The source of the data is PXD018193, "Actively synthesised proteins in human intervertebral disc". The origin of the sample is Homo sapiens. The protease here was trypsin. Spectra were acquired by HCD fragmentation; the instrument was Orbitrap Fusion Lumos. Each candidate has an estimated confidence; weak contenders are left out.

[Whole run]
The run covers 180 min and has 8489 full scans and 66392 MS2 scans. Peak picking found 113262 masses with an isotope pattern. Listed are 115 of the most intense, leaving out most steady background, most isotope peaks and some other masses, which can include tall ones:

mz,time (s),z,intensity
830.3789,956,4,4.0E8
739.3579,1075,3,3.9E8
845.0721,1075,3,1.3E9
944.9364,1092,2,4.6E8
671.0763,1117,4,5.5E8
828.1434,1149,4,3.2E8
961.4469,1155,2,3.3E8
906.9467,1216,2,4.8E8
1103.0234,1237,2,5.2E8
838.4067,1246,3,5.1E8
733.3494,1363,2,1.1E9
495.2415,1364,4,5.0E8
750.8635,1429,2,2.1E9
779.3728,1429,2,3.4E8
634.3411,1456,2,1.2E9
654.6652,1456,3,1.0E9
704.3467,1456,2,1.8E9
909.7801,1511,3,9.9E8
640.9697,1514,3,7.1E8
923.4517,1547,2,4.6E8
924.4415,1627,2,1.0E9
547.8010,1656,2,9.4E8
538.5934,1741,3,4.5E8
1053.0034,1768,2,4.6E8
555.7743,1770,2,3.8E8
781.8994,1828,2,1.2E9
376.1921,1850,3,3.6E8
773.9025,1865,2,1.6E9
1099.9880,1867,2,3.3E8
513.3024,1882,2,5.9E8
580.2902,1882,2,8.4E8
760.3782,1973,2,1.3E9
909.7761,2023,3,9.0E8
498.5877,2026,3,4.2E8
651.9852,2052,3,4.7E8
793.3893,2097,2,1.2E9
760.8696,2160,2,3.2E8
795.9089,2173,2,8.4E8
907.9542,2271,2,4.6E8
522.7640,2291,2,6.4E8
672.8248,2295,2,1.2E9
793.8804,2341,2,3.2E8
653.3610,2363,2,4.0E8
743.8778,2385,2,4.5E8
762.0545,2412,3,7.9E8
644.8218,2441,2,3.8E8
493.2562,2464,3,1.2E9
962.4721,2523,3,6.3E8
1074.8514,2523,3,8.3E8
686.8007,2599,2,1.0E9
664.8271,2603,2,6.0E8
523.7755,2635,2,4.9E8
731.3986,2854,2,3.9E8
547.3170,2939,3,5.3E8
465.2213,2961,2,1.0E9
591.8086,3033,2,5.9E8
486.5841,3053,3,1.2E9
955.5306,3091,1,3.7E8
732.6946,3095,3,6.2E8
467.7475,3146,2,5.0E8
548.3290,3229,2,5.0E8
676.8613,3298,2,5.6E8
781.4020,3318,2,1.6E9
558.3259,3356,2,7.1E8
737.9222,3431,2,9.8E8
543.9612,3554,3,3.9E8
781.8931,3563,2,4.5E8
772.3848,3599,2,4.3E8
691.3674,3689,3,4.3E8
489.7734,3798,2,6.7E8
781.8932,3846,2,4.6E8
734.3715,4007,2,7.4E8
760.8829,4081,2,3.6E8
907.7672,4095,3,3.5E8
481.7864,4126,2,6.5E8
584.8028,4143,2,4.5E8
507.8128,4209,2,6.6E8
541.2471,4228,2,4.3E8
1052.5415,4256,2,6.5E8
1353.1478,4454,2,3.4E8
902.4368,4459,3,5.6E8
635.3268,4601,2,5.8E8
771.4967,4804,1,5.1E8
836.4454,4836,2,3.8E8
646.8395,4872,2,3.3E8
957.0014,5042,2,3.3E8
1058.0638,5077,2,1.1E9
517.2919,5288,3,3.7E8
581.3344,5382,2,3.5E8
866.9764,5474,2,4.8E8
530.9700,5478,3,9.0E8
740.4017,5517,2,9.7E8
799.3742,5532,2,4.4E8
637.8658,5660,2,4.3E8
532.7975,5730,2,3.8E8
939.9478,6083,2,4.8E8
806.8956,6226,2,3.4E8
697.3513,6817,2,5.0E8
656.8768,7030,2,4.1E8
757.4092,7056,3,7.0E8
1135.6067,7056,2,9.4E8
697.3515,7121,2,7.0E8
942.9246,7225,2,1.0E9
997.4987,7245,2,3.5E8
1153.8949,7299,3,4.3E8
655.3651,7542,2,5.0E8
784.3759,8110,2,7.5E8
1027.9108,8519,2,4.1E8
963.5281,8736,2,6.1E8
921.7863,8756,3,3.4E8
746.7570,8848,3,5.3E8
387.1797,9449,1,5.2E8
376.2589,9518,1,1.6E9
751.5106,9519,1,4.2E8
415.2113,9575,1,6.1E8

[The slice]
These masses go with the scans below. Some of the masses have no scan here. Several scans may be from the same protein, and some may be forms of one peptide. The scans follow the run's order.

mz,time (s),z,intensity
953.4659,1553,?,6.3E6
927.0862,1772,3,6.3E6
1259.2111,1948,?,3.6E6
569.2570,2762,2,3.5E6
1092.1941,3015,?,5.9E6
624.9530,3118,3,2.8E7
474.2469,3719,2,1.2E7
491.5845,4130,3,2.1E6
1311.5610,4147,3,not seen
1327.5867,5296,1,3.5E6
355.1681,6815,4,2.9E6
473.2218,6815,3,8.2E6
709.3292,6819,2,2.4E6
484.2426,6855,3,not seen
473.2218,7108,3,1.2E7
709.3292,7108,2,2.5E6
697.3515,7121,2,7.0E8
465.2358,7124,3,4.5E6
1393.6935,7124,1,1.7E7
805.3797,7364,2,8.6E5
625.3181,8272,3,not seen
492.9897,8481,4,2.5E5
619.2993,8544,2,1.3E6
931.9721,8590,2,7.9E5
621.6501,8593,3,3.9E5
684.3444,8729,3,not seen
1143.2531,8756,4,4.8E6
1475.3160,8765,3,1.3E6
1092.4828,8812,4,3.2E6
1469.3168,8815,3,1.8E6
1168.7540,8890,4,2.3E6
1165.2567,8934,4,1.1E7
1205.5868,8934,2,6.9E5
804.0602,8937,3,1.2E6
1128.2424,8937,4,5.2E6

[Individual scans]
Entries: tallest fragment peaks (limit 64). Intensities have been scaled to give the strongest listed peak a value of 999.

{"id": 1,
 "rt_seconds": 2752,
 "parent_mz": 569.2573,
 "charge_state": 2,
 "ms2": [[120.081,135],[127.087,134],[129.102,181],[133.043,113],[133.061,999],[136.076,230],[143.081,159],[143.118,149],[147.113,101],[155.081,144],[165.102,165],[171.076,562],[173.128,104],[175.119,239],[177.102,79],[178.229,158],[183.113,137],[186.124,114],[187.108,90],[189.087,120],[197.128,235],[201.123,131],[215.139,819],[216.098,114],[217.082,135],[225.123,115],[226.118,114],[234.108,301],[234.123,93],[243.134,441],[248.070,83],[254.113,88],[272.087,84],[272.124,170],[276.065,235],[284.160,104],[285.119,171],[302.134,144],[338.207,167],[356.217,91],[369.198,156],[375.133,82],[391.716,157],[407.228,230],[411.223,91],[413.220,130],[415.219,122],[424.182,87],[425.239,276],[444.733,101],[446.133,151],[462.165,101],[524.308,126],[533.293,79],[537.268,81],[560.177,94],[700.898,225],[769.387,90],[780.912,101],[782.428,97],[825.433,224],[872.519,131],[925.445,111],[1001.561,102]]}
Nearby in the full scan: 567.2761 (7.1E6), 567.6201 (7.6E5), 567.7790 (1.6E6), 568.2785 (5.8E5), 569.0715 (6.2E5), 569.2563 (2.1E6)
Best candidate: EILSVDC(cam)STN - likely, 65%
Assignments:
Imm-C(cam) 133.04
y1 133.06
a2 215.14
y2-H2O 216.10
y2-NH3 217.08
b2-H2O 225.12
y2 234.11
b2 243.13
internal SVD 302.13
b3-H2O 338.21
b3 356.22
internal VDC(cam) 375.13
internal LSVD 415.22
b4-H2O 425.24
internal SVDC(cam) 462.17
b5-H2O 524.31

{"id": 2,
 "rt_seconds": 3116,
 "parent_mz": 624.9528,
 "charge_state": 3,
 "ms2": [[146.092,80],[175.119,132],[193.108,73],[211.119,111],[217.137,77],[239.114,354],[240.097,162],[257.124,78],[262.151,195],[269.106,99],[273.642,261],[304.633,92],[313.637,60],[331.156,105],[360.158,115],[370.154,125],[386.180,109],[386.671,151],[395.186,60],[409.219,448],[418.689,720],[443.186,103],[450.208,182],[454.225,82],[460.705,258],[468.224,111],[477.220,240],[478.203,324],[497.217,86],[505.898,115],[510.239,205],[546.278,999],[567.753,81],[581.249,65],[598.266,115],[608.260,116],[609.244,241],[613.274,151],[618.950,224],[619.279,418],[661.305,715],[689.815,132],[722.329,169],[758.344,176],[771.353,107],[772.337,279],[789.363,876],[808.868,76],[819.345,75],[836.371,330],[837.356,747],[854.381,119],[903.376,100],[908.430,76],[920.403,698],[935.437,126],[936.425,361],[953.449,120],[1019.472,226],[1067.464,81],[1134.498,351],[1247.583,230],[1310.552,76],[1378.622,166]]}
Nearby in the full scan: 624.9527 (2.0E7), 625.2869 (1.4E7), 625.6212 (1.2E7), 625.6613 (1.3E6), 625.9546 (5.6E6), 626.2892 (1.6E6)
Best candidate: QQTHMLDVMQDHFSR - near certain, 99%
Assignments:
y1 175.12
b2-H2O 239.11
b2-NH3 240.10
b2 257.12
y2 262.15
internal HM 269.11
y4^2 273.64
b5-H2O^2 304.63
b5^2 313.64
y5^2 331.16
internal MLD 360.16
internal THM 370.15
y6-H2O^2 386.18
y6-NH3^2 386.67
y6^2 395.19
y3 409.22
b7-H2O^2 418.69
y7^2 460.71
b8-H2O^2 468.22
b4-NH3 478.20
internal HMLD 497.22
y12^3 505.90
y8^2 510.24
y4 546.28
y9^2 567.75
b10-NH3^2 598.27
b5-H2O 608.26
b5-NH3 609.24
precursor-H2O^3 618.95
precursor-NH3^3 619.28
y5 661.31
y11^2 689.82
b6-NH3 722.33
y12^2 758.34
y6-H2O 771.35
y6-NH3 772.34
y6 789.36
y13^2 808.87
b7-H2O 836.37
b7-NH3 837.36
b7 854.38
y7-NH3 903.38
y7 920.40
b8-H2O 935.44
b8-NH3 936.43
b8 953.45
y8 1019.47
b9-NH3 1067.46
y9 1134.50
y10 1247.58
b11-NH3 1310.55
y11 1378.62

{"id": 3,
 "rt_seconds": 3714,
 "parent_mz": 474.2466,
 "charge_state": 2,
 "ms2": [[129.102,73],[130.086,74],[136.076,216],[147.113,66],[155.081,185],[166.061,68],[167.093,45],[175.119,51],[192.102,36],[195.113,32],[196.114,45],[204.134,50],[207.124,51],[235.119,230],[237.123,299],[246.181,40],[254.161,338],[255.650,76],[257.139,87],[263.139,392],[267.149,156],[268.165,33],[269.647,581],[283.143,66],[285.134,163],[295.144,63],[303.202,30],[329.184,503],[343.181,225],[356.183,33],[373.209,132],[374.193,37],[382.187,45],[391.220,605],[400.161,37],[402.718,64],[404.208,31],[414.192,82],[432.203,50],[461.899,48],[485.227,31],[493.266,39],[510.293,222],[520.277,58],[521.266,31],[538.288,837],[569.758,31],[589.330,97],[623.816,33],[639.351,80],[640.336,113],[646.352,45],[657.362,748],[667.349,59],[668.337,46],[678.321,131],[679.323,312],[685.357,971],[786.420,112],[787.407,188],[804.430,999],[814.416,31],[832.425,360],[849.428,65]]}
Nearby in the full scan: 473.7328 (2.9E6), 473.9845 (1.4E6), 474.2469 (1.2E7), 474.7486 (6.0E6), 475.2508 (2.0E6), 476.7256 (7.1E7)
Best candidate: RPHFFFP - very likely, 95%
Assignments:
internal PH-CO 207.12
internal PH 235.12
b2 254.16
internal HF-CO 257.14
y2 263.14
internal FF-CO 267.15
b4^2 269.65
internal HF 285.13
internal FF 295.14
b5^2 343.18
b3-H2O 373.21
b3-NH3 374.19
internal PHF 382.19
b3 391.22
internal HFF 432.20
a4 510.29
b4-H2O 520.28
b4-NH3 521.27
b4 538.29
a5 657.36
b5-H2O 667.35
b5 685.36
a6 804.43
b6-H2O 814.42
b6 832.43

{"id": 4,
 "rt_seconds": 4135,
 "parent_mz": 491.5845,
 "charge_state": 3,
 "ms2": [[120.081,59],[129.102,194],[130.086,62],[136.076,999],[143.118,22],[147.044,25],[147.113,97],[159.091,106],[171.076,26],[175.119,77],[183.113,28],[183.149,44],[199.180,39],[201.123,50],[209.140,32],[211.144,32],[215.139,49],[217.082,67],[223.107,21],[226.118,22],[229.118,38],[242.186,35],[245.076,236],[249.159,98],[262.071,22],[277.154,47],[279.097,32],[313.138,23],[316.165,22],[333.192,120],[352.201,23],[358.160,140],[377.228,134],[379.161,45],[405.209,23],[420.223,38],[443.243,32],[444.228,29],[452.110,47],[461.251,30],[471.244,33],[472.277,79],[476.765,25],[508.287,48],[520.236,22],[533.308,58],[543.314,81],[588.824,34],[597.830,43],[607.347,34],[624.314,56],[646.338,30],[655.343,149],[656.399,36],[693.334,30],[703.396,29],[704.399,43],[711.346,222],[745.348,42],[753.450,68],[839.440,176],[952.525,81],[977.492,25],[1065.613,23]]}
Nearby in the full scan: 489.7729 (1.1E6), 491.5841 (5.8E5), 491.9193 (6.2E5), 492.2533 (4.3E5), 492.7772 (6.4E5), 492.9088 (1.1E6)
Best candidate: YN(deam)ELLKSYQWK - near certain, 99%
Assignments:
y1-H2O 129.10
y1-NH3 130.09
Imm-Y 136.08
y1 147.11
Imm-W 159.09
internal N(deam)E-CO 217.08
internal LK 242.19
internal N(deam)E 245.08
b2-NH3 262.07
b2 279.10
y2-NH3 316.17
y2 333.19
internal N(deam)EL 358.16
internal SYQ 379.16
y6^2 420.22
y3-H2O 443.24
y3-NH3 444.23
y3 461.25
internal N(deam)ELL 471.24
y7^2 476.77
y8^2 533.31
y9-H2O^2 588.82
y9^2 597.83
y4 624.31
y10-H2O^2 646.34
y10^2 655.34
y5-H2O 693.33
y5 711.35
y6 839.44
y7 952.53
y8 1065.61

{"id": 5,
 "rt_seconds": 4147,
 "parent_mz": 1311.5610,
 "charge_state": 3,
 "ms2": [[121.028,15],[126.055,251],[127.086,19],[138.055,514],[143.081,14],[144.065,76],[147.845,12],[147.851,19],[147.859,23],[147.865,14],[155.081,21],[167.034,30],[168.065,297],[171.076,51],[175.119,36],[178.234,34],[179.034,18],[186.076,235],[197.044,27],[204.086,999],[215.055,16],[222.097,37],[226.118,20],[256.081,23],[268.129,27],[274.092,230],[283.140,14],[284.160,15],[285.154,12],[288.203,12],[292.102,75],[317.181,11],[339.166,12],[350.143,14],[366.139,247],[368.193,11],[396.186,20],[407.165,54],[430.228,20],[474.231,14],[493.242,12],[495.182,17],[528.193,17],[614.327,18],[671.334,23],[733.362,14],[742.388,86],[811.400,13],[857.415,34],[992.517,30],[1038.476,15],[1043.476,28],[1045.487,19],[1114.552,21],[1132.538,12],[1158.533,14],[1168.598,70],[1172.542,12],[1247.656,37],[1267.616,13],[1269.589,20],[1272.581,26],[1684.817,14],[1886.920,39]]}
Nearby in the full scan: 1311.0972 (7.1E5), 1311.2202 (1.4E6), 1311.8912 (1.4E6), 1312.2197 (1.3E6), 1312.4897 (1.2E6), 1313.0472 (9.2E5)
Best candidate: unidentified

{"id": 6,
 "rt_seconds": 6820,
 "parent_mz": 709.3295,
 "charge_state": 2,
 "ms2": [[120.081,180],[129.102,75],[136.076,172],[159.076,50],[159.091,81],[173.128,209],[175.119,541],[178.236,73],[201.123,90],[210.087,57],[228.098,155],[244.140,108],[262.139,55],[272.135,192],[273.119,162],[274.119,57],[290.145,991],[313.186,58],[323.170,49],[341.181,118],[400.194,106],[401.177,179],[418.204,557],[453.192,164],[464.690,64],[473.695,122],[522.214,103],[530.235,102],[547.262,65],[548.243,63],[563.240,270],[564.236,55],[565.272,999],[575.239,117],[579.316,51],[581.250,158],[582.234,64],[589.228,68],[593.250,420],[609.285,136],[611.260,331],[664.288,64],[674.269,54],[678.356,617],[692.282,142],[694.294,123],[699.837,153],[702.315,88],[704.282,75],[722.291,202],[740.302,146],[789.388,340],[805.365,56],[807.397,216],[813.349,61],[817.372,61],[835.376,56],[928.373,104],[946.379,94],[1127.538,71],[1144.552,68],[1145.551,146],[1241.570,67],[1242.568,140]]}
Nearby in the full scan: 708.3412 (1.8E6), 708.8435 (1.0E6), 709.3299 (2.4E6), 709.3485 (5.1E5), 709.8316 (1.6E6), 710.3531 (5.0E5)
Best candidate: ASSIIDELFQDR with an aluminium ion in place of three protons (+23.958 Da); the site is not settled - very likely, 90%
Assignments:
Imm-F 120.08
b2 159.08
internal SI-CO 173.13
y1 175.12
internal SI 201.12
b3-H2O 228.10
y2-H2O 272.14
y2-NH3 273.12
y2 290.15
b4-H2O 341.18
y3-H2O 400.19
y3-NH3 401.18
y3 418.20
internal SIID(al) 453.19
y7-H2O^2 464.69
y7^2 473.70
y8^2 530.24
y4-H2O 547.26
y4-NH3 548.24
y4 565.27
b6-H2O 593.25
b6 611.26
y5 678.36
b7-H2O 722.29
b7 740.30
y6-H2O 789.39
y6 807.40
b8-H2O 835.38
y7-H2O 928.37
y7 946.38
y10-H2O 1241.57

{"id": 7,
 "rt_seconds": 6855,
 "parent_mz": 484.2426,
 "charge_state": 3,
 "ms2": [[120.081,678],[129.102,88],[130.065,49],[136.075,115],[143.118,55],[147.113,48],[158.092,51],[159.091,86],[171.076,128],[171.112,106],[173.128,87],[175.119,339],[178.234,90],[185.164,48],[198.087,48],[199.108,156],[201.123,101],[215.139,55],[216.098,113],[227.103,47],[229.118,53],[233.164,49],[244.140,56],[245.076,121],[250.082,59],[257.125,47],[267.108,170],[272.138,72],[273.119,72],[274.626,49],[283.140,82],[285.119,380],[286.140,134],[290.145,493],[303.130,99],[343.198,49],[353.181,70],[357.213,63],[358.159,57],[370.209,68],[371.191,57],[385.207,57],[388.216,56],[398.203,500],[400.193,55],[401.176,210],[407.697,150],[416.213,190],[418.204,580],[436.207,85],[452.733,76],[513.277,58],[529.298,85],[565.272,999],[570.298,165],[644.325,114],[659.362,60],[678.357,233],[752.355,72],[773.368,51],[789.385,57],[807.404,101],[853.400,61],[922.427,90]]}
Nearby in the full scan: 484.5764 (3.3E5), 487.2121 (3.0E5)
Relative to scan 6, this peptide measures about 33.06 Da heavier. Recurring here: that scan's y1, y2, y3, y4, y5 and y6. Moved by the same mass: that scan's b6 to 644.33, b7 to 773.37.
Best candidate: (cam)-ASSIIDELFQDR - likely, 75%
Assignments:
Imm-F 120.08
y1-NH3 158.09
internal SI-CO 173.13
y1 175.12
b2-H2O 198.09
internal SI 201.12
b2 216.10
internal ID 229.12
internal DE 245.08
y2-H2O 272.14
y2-NH3 273.12
y4-NH3^2 274.63
y4^2 283.14
b3-H2O 285.12
y2 290.15
b3 303.13
internal IDE 358.16
a4 388.22
b4-H2O 398.20
y3-H2O 400.19
y3-NH3 401.18
b4 416.21
y3 418.20
b5 529.30
y4 565.27
b6 644.33
y5 678.36
b7 773.37
y6-H2O 789.39
y6 807.40
y7 922.43

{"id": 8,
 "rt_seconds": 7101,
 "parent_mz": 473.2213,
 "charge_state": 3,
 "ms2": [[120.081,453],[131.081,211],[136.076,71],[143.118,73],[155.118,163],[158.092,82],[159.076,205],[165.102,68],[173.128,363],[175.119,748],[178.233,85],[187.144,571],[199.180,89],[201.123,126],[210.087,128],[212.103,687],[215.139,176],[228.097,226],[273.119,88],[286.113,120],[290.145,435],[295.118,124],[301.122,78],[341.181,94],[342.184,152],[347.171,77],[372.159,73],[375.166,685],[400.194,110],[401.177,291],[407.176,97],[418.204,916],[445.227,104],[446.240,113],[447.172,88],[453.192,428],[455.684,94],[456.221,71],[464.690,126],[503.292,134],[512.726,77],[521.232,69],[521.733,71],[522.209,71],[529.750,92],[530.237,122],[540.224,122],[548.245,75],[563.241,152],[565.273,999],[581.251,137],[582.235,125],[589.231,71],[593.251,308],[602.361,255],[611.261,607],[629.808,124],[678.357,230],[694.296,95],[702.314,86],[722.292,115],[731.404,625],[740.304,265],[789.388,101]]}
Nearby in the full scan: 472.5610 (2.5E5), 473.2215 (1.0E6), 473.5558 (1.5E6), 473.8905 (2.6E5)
The same neutral mass as scan 6, at another charge, but 5 min later. A modification may sit on another residue here, which would move the fragments between the two sites. Shared peaks include that scan's b2, b7, y1, y2, y3, y4, y5 and y8^2.
Best candidate: ASSIIDELFQDR and an aluminium ion in place of three protons (+23.958 Da), position not fixed by the fragments - very likely, 90%
Assignments:
Imm-F 120.08
a2 131.08
y1-NH3 158.09
b2 159.08
internal SI-CO 173.13
y1 175.12
internal SI 201.12
b3-H2O 228.10
y2-NH3 273.12
y2 290.15
b4-H2O 341.18
y3-H2O 400.19
y3-NH3 401.18
y6-H2O^2 407.18
y3 418.20
y7-H2O^2 464.69
y8-H2O^2 521.23
y8-H2O^2 13C 521.73
y8^2 530.24
y4-NH3 548.25
y4 565.27
y5 678.36
b7-H2O 722.29
b7 740.30

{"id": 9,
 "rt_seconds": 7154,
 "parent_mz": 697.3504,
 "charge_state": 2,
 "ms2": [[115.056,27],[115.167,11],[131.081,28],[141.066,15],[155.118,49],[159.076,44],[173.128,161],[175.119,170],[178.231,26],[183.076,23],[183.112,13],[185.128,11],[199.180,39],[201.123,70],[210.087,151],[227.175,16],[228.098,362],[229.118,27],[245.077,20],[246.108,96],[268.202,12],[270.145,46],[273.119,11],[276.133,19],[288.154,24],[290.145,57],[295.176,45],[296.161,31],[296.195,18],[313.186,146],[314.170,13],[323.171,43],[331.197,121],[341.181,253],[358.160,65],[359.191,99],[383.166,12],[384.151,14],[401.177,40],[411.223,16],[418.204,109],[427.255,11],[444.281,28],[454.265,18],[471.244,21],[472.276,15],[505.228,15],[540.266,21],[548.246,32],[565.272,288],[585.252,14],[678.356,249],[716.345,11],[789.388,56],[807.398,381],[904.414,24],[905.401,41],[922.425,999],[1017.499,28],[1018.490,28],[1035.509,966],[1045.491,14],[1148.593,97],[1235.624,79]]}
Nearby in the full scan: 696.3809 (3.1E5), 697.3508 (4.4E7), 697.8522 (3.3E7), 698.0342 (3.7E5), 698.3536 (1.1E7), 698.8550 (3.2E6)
Compared with scan 8, this peptide measures about 23.96 Da lighter. The peaks in common include scan 8's b2, y1, y2, y3, y4 and y5. Shifted by that mass: that scan's b7 to 716.35.
Best candidate: ASSIIDELFQDR - near certain, 99%
Assignments:
a2 131.08
b2-H2O 141.07
b2 159.08
internal SI-CO 173.13
y1 175.12
internal SI-H2O 183.11
internal II-CO 199.18
internal SI 201.12
internal II 227.18
b3-H2O 228.10
internal ID 229.12
internal DE 245.08
b3 246.11
internal SSI-H2O 270.15
y2-NH3 273.12
internal FQ 276.13
internal SSI 288.15
y2 290.15
a4 331.20
b4-H2O 341.18
internal IDE 358.16
b4 359.19
y3-NH3 401.18
y3 418.20
a5 444.28
b5-H2O 454.27
internal IIDE 471.24
b5 472.28
internal DELF 505.23
y4-NH3 548.25
y4 565.27
y5 678.36
b7 716.35
y6-H2O 789.39
y6 807.40
y7-H2O 904.41
y7-NH3 905.40
y7 922.43
y8-H2O 1017.50
y8-NH3 1018.49
y8 1035.51
y9 1148.59
y10 1235.62

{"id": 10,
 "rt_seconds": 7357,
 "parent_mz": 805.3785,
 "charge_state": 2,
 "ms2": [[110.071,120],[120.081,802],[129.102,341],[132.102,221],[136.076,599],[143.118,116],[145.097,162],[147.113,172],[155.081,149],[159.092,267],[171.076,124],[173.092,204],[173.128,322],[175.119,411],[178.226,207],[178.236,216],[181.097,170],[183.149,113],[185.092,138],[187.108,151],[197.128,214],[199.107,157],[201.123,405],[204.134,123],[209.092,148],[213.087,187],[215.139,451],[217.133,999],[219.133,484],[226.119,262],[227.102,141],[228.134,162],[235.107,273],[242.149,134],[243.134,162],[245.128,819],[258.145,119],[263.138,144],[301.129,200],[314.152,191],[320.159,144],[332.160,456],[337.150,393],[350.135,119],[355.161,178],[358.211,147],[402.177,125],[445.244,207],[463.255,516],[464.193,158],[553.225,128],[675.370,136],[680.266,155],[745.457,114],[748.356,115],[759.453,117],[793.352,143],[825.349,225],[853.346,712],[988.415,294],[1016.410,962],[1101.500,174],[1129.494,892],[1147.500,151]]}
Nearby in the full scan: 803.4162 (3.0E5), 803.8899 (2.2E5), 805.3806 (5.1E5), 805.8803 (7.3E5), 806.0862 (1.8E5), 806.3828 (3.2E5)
Best candidate: EPQDTYHYLPFSL - very likely, 90%
Assignments:
Imm-H 110.07
Imm-F 120.08
y1 132.10
Imm-Y 136.08
a2 199.11
y2-H2O 201.12
b2-H2O 209.09
internal PF-CO 217.13
y2 219.13
internal PQ 226.12
b2 227.10
internal FS 235.11
internal PF 245.13
internal YH 301.13
internal PFS-H2O 314.15
internal PFS 332.16
b3-H2O 337.15
b3 355.16
internal LPF 358.21
internal TYH 402.18
y4-H2O 445.24
y4 463.26
internal YHY 464.19
b5-H2O 553.23
b7-H2O 853.35
b8-H2O 1016.41
b9-H2O 1129.49
b9 1147.50

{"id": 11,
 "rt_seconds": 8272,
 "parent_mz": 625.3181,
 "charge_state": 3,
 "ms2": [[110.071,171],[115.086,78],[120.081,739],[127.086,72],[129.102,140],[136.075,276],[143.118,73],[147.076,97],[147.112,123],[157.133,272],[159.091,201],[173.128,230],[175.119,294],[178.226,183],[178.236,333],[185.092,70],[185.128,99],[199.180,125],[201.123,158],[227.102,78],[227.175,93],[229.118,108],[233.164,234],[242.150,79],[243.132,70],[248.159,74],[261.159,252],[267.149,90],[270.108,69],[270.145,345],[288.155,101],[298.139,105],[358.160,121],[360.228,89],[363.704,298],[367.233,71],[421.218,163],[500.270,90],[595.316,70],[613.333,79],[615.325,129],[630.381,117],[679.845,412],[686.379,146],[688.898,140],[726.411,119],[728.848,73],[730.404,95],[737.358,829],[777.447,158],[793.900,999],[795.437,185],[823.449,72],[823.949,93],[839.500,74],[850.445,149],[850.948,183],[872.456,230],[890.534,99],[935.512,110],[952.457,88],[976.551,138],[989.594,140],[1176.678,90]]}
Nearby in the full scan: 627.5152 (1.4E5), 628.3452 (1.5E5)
Best candidate: SSIIDELFQDRFFTR - near certain, 99%
Assignments:
Imm-F 120.08
a2 147.08
internal SI-CO 173.13
y1 175.12
internal II-CO 199.18
internal SI 201.12
internal II 227.18
internal ID 229.12
internal LF-CO 233.16
internal EL 243.13
internal LF 261.16
b3-H2O 270.15
b3 288.16
internal IDE 358.16
y5^2 363.70
y6^2 421.22
y9^2 615.33
y10^2 679.85
y5 726.41
y11-NH3^2 728.85
y11^2 737.36
y12^2 793.90
y13^2 850.45
y13^2 13C 850.95
y7-NH3 952.46

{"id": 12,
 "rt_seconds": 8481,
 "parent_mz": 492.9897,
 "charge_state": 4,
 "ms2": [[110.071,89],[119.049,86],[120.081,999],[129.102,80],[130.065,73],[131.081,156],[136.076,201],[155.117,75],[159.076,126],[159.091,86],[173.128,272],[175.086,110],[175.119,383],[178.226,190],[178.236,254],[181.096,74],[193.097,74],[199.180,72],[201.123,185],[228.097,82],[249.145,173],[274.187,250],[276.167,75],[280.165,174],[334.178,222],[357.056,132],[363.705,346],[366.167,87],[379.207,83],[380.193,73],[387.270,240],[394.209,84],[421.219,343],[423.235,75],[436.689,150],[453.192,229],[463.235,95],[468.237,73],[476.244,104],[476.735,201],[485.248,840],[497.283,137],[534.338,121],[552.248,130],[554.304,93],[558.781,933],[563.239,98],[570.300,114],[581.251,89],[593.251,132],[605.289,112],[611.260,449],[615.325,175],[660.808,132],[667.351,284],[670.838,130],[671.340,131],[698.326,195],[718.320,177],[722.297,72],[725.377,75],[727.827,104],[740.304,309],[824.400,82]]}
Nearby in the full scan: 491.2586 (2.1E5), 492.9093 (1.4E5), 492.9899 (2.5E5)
Against scan 6, this peptide measures about 551.29 Da heavier. The peaks in common include scan 6's b2, b6, b7 and y1.
Best candidate: ASSIIDELFQDRFFTR, carrying an aluminium ion in place of three protons (+23.958 Da) at an undetermined site - very likely, 90%
Assignments:
Imm-F 120.08
a2 131.08
b2 159.08
internal SI-CO 173.13
y1 175.12
internal SI 201.12
b3-H2O 228.10
y2 276.17
y5^2 363.71
y6^2 421.22
y3 423.24
internal SIID(al) 453.19
y7-H2O^2 476.24
y7-NH3^2 476.74
y7^2 485.25
y8^2 558.78
y4 570.30
b6-H2O 593.25
b6 611.26
y9^2 615.33
y10-H2O^2 670.84
y10-H2O^2 13C 671.34
b7-H2O 722.30
b7 740.30
y6-NH3 824.40

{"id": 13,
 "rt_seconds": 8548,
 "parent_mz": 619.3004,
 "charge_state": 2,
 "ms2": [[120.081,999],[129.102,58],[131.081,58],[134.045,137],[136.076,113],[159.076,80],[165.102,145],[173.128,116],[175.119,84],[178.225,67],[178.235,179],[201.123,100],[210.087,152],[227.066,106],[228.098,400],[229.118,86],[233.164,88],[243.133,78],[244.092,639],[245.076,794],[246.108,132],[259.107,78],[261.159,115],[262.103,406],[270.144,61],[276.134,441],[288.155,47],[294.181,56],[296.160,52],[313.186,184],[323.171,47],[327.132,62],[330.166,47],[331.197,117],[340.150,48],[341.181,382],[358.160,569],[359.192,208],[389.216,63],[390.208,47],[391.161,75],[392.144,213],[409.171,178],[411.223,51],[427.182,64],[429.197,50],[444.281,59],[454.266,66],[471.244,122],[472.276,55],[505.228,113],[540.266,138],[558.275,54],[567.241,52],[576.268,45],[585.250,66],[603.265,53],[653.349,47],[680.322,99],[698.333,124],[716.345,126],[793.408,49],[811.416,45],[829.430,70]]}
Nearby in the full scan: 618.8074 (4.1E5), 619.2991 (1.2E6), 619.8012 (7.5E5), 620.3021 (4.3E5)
Relative to scan 9, this peptide measures about 156.10 Da lighter. Shared peaks include scan 9's b2, b3, b4, b5 and b7. Shifted by that mass: that scan's y2 to 134.05 (y1 here), y3 to 262.10 (y2 here), y4 to 409.17 (y3 here).
Best candidate: ASSIIDELFQD - near certain, 99%
Assignments:
Imm-F 120.08
a2 131.08
y1 134.05
b2 159.08
internal SI-CO 173.13
internal SI 201.12
b3-H2O 228.10
internal ID 229.12
internal LF-CO 233.16
internal EL 243.13
y2-H2O 244.09
y2-NH3 245.08
b3 246.11
internal LF 261.16
y2 262.10
internal SSI-H2O 270.14
internal FQ 276.13
internal SSI 288.16
a4 331.20
internal IDE-H2O 340.15
b4-H2O 341.18
internal IDE 358.16
b4 359.19
internal LFQ 389.22
y3-H2O 391.16
y3-NH3 392.14
y3 409.17
a5 444.28
b5-H2O 454.27
internal IIDE 471.24
b5 472.28
y4-NH3 505.23
b7-H2O 698.33
b7 716.35
b8-H2O 811.42
b8 829.43

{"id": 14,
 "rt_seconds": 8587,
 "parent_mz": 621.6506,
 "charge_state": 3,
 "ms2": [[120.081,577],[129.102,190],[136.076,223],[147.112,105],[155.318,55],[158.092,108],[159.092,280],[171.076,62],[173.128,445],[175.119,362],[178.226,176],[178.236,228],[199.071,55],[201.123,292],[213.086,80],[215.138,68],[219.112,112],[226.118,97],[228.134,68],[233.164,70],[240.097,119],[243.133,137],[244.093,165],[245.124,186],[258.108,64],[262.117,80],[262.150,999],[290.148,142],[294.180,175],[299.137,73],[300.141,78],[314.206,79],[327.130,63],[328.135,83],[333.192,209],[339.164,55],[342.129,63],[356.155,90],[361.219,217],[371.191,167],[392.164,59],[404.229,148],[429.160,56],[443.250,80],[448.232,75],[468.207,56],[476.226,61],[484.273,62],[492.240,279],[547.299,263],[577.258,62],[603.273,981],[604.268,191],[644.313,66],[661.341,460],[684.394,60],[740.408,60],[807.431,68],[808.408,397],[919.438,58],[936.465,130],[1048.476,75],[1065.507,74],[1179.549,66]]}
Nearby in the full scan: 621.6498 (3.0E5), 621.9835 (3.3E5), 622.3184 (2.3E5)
Best candidate: SLLEQLNEQFNWVSR - near certain, 99%
Assignments:
Imm-F 120.08
y1-NH3 158.09
Imm-W 159.09
a2 173.13
y1 175.12
b2 201.12
internal LE-CO 215.14
internal LN 228.13
internal EQ-H2O 240.10
internal LE 243.13
internal NE 244.09
y2-NH3 245.12
internal EQ 258.11
internal FN 262.12
y2 262.15
b3 314.21
y3 361.22
internal LEQ 371.19
b4 443.25
internal LLEQ 484.27
y4 547.30
y5-NH3 644.31
y5 661.34
b6 684.39
y6 808.41
y7-NH3 919.44
y7 936.47
y8-NH3 1048.48
y8 1065.51
y9 1179.55

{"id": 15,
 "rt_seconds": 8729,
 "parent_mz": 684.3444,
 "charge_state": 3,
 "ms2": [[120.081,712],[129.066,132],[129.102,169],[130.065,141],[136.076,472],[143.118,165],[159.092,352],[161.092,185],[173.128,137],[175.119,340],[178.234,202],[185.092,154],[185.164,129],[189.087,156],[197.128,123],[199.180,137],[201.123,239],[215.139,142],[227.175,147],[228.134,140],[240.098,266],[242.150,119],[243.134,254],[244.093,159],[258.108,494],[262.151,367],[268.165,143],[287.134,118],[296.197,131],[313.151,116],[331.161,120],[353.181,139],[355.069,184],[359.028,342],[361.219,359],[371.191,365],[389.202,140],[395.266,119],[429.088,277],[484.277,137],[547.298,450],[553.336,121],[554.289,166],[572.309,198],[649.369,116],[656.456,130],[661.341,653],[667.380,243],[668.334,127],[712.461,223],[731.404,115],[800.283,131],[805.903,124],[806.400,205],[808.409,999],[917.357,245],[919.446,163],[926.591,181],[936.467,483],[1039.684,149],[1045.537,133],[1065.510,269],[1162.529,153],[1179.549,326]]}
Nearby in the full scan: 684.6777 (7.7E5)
Against scan 14, the neutral mass is about 188.08 Da heavier. Shared peaks include scan 14's y2, y3, y4, y5, y6, y7, y8 and y9. Moved by the same mass: that scan's b2 to 389.20 (b4 here).
Best candidate: TSSLLEQLNEQFNWVSR - near certain, 99%
Assignments:
Imm-F 120.08
Imm-W 159.09
a2 161.09
internal SL-CO 173.13
y1 175.12
b2 189.09
internal LL-CO 199.18
internal SL 201.12
internal LE-CO 215.14
internal LL 227.18
internal LN 228.13
internal QL 242.15
internal LE 243.13
internal NE 244.09
b3-H2O 258.11
y2 262.15
y3 361.22
b4-H2O 371.19
b4 389.20
b5-H2O 484.28
y4 547.30
y5 661.34
y6 808.41
y7-NH3 919.45
y7 936.47
y8 1065.51
y9-NH3 1162.53
y9 1179.55

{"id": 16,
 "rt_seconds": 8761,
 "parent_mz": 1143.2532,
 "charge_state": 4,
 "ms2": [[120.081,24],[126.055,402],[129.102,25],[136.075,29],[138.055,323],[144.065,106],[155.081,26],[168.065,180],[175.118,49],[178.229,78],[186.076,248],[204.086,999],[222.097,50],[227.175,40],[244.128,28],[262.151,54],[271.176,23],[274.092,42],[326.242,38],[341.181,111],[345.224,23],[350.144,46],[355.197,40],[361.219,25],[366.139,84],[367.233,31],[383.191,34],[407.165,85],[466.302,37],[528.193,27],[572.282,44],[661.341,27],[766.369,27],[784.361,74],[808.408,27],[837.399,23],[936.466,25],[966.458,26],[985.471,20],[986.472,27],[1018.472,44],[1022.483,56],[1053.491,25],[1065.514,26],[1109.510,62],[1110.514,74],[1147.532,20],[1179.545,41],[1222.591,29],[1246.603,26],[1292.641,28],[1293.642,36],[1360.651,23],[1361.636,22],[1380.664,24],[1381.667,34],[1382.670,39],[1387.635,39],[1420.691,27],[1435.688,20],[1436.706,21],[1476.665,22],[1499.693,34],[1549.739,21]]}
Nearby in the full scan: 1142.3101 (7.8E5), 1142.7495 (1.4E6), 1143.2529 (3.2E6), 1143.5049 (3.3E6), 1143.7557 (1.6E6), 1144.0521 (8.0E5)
Best candidate: unidentified

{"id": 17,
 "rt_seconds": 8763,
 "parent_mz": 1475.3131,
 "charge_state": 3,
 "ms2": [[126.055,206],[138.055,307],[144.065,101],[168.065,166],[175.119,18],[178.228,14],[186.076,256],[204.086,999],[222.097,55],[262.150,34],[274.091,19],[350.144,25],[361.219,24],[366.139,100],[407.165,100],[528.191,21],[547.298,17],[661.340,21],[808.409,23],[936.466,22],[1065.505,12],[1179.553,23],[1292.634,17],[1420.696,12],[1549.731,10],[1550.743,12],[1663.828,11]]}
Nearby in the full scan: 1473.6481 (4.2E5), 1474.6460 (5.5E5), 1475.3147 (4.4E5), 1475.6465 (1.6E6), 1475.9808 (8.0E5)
Best candidate: no peptide assigned

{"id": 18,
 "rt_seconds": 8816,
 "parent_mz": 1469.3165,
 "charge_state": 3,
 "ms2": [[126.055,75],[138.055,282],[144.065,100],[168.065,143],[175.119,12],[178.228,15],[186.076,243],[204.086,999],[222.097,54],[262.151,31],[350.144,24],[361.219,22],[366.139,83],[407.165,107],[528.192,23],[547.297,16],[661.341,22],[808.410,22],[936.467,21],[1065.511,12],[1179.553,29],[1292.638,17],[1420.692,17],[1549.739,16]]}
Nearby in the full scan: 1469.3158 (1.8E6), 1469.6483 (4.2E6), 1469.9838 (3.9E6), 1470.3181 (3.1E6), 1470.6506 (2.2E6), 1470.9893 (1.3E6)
Best candidate: not identified

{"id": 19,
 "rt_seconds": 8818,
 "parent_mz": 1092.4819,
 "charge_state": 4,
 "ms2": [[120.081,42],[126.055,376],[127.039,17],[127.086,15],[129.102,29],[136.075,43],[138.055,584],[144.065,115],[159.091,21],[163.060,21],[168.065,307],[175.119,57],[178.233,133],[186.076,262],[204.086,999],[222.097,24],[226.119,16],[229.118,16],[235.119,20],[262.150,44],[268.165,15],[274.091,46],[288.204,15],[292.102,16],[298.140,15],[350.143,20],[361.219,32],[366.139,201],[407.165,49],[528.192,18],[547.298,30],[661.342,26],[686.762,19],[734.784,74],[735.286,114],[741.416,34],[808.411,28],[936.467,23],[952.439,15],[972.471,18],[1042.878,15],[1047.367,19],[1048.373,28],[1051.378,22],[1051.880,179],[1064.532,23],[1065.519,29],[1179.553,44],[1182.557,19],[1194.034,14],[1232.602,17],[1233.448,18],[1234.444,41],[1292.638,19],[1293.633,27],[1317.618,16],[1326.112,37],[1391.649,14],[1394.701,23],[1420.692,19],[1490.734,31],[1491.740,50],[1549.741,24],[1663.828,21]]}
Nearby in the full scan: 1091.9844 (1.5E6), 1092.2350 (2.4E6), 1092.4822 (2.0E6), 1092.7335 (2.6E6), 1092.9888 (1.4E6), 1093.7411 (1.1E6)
Best candidate: not identified

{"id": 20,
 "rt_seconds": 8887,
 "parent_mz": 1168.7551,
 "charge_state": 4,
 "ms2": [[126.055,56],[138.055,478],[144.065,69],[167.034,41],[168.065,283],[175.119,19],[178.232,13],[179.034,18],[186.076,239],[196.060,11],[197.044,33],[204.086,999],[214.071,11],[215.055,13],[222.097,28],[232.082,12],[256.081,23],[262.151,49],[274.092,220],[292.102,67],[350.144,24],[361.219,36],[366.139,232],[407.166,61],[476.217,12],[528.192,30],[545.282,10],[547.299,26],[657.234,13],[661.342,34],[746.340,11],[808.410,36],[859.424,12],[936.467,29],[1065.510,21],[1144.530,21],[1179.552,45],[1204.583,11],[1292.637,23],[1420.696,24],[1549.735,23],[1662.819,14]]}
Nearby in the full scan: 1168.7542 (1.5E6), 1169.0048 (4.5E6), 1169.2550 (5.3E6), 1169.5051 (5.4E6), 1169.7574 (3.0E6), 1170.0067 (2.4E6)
Best candidate: unidentified

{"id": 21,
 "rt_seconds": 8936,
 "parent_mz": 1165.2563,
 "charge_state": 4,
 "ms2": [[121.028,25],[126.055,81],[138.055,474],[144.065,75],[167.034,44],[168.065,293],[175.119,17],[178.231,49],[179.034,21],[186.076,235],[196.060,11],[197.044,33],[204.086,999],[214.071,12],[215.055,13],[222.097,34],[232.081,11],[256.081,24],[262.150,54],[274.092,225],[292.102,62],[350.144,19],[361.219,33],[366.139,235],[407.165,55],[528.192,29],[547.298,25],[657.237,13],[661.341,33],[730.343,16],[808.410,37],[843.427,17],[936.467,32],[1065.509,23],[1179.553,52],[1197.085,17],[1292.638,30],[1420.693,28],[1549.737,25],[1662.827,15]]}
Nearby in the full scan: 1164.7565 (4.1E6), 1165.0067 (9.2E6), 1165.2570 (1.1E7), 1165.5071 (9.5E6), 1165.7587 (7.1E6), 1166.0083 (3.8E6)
Best candidate: not identified

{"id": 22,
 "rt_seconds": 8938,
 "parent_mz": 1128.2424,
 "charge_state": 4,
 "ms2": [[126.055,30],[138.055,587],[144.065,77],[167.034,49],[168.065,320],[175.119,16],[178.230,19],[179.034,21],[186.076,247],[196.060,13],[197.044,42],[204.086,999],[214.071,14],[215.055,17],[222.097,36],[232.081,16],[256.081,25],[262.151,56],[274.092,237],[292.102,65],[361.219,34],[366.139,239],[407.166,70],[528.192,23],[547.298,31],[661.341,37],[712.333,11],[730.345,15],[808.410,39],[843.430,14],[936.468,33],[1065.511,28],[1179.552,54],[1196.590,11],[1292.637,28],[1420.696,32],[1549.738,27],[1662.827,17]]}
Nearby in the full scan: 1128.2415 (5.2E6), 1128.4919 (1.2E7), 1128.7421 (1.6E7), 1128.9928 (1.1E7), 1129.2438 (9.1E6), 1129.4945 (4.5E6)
Best candidate: no confident match

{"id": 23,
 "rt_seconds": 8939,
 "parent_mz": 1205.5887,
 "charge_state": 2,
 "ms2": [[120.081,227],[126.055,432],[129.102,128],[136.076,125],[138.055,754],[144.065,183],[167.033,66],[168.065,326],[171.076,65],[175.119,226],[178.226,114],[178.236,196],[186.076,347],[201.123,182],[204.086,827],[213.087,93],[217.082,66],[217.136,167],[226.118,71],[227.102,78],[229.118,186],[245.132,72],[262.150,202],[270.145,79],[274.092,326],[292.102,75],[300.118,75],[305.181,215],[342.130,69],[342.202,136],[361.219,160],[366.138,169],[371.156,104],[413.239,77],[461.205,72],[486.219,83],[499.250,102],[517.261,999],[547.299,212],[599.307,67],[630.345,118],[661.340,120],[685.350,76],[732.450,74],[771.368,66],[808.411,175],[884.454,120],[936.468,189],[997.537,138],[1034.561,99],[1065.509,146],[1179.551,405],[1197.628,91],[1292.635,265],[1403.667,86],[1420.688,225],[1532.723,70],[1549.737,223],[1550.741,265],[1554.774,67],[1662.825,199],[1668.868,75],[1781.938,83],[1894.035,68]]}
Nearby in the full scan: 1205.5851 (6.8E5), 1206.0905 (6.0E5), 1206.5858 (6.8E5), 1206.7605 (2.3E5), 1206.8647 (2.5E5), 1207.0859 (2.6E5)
Against scan 15, the neutral mass is about 359.15 Da heavier. The peaks in common include scan 15's y2, y3, y4, y5, y6, y7, y8 and y9.
Best candidate: MLN(deam)TSSLLEQLNEQFNWVSR - near certain, 98%
Assignments:
Imm-F 120.08
y1 175.12
a2 217.14
b2 245.13
y2 262.15
y3 361.22
b4 461.21
y4 547.30
y5 661.34
y6 808.41
y7 936.47
y8 1065.51
y9 1179.55
y10 1292.64
y11-NH3 1403.67
y11 1420.69
y12-NH3 1532.72
y12 1549.74
y12 13C 1550.74
y13 1662.83

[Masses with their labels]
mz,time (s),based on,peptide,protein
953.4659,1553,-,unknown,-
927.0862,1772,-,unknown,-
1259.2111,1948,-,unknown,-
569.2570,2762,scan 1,EILSVDC(cam)STN (uncertain),"CLU, if the peptide is right"
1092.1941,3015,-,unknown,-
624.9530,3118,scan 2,QQTHMLDVMQDHFSR,CLU
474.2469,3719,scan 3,RPHFFFP,CLU
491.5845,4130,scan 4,YN(deam)ELLKSYQWK,CLU
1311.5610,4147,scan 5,unknown,-
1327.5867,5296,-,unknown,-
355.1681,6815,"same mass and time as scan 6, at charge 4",ASSIIDELFQDR + an aluminium ion in place of three protons (+23.958 Da) (site open),CLU
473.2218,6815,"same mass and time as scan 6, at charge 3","ASSIIDELFQDR and an aluminium ion in place of three protons (+23.958 Da), position not fixed by the fragments",CLU
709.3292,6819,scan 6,ASSIIDELFQDR with an aluminium ion in place of three protons (+23.958 Da) (unlocalised),CLU
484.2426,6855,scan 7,(cam)-ASSIIDELFQDR (uncertain),"CLU, if the peptide is right"
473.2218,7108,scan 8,ASSIIDELFQDR + an aluminium ion in place of three protons (+23.958 Da) (site open),CLU
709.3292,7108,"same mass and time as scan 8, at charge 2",ASSIIDELFQDR with an aluminium ion in place of three protons (+23.958 Da) (unlocalised),CLU
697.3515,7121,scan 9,ASSIIDELFQDR,CLU
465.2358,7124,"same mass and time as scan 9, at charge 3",ASSIIDELFQDR,CLU
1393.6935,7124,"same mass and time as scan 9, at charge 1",ASSIIDELFQDR,CLU
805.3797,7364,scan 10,EPQDTYHYLPFSL,CLU
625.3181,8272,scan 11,SSIIDELFQDRFFTR,CLU
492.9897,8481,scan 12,"ASSIIDELFQDRFFTR plus an aluminium ion in place of three protons (+23.958 Da), site not determined",CLU
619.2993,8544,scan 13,ASSIIDELFQD,CLU
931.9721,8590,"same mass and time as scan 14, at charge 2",SLLEQLNEQFNWVSR,CLU
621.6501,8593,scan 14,SLLEQLNEQFNWVSR,CLU
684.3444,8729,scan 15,TSSLLEQLNEQFNWVSR,CLU
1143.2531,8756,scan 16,unknown,-
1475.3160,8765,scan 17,unknown,-
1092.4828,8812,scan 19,unknown,-
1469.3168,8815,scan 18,unknown,-
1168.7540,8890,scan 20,unknown,-
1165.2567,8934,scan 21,unknown,-
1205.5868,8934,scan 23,MLN(deam)TSSLLEQLNEQFNWVSR,CLU
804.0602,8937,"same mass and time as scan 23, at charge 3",MLN(deam)TSSLLEQLNEQFNWVSR,CLU
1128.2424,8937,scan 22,unknown,-

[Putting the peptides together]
- Scans 2, 3, 4, 6, 8, 9, 10, 11, 12, 13, 14, 15 and 23: 11 peptides of Clusterin (CLU, P10909). These scans cover residues 168-211, 215-221 and 341-371 of its 449 residues. Scans 1 and 7 may belong here too.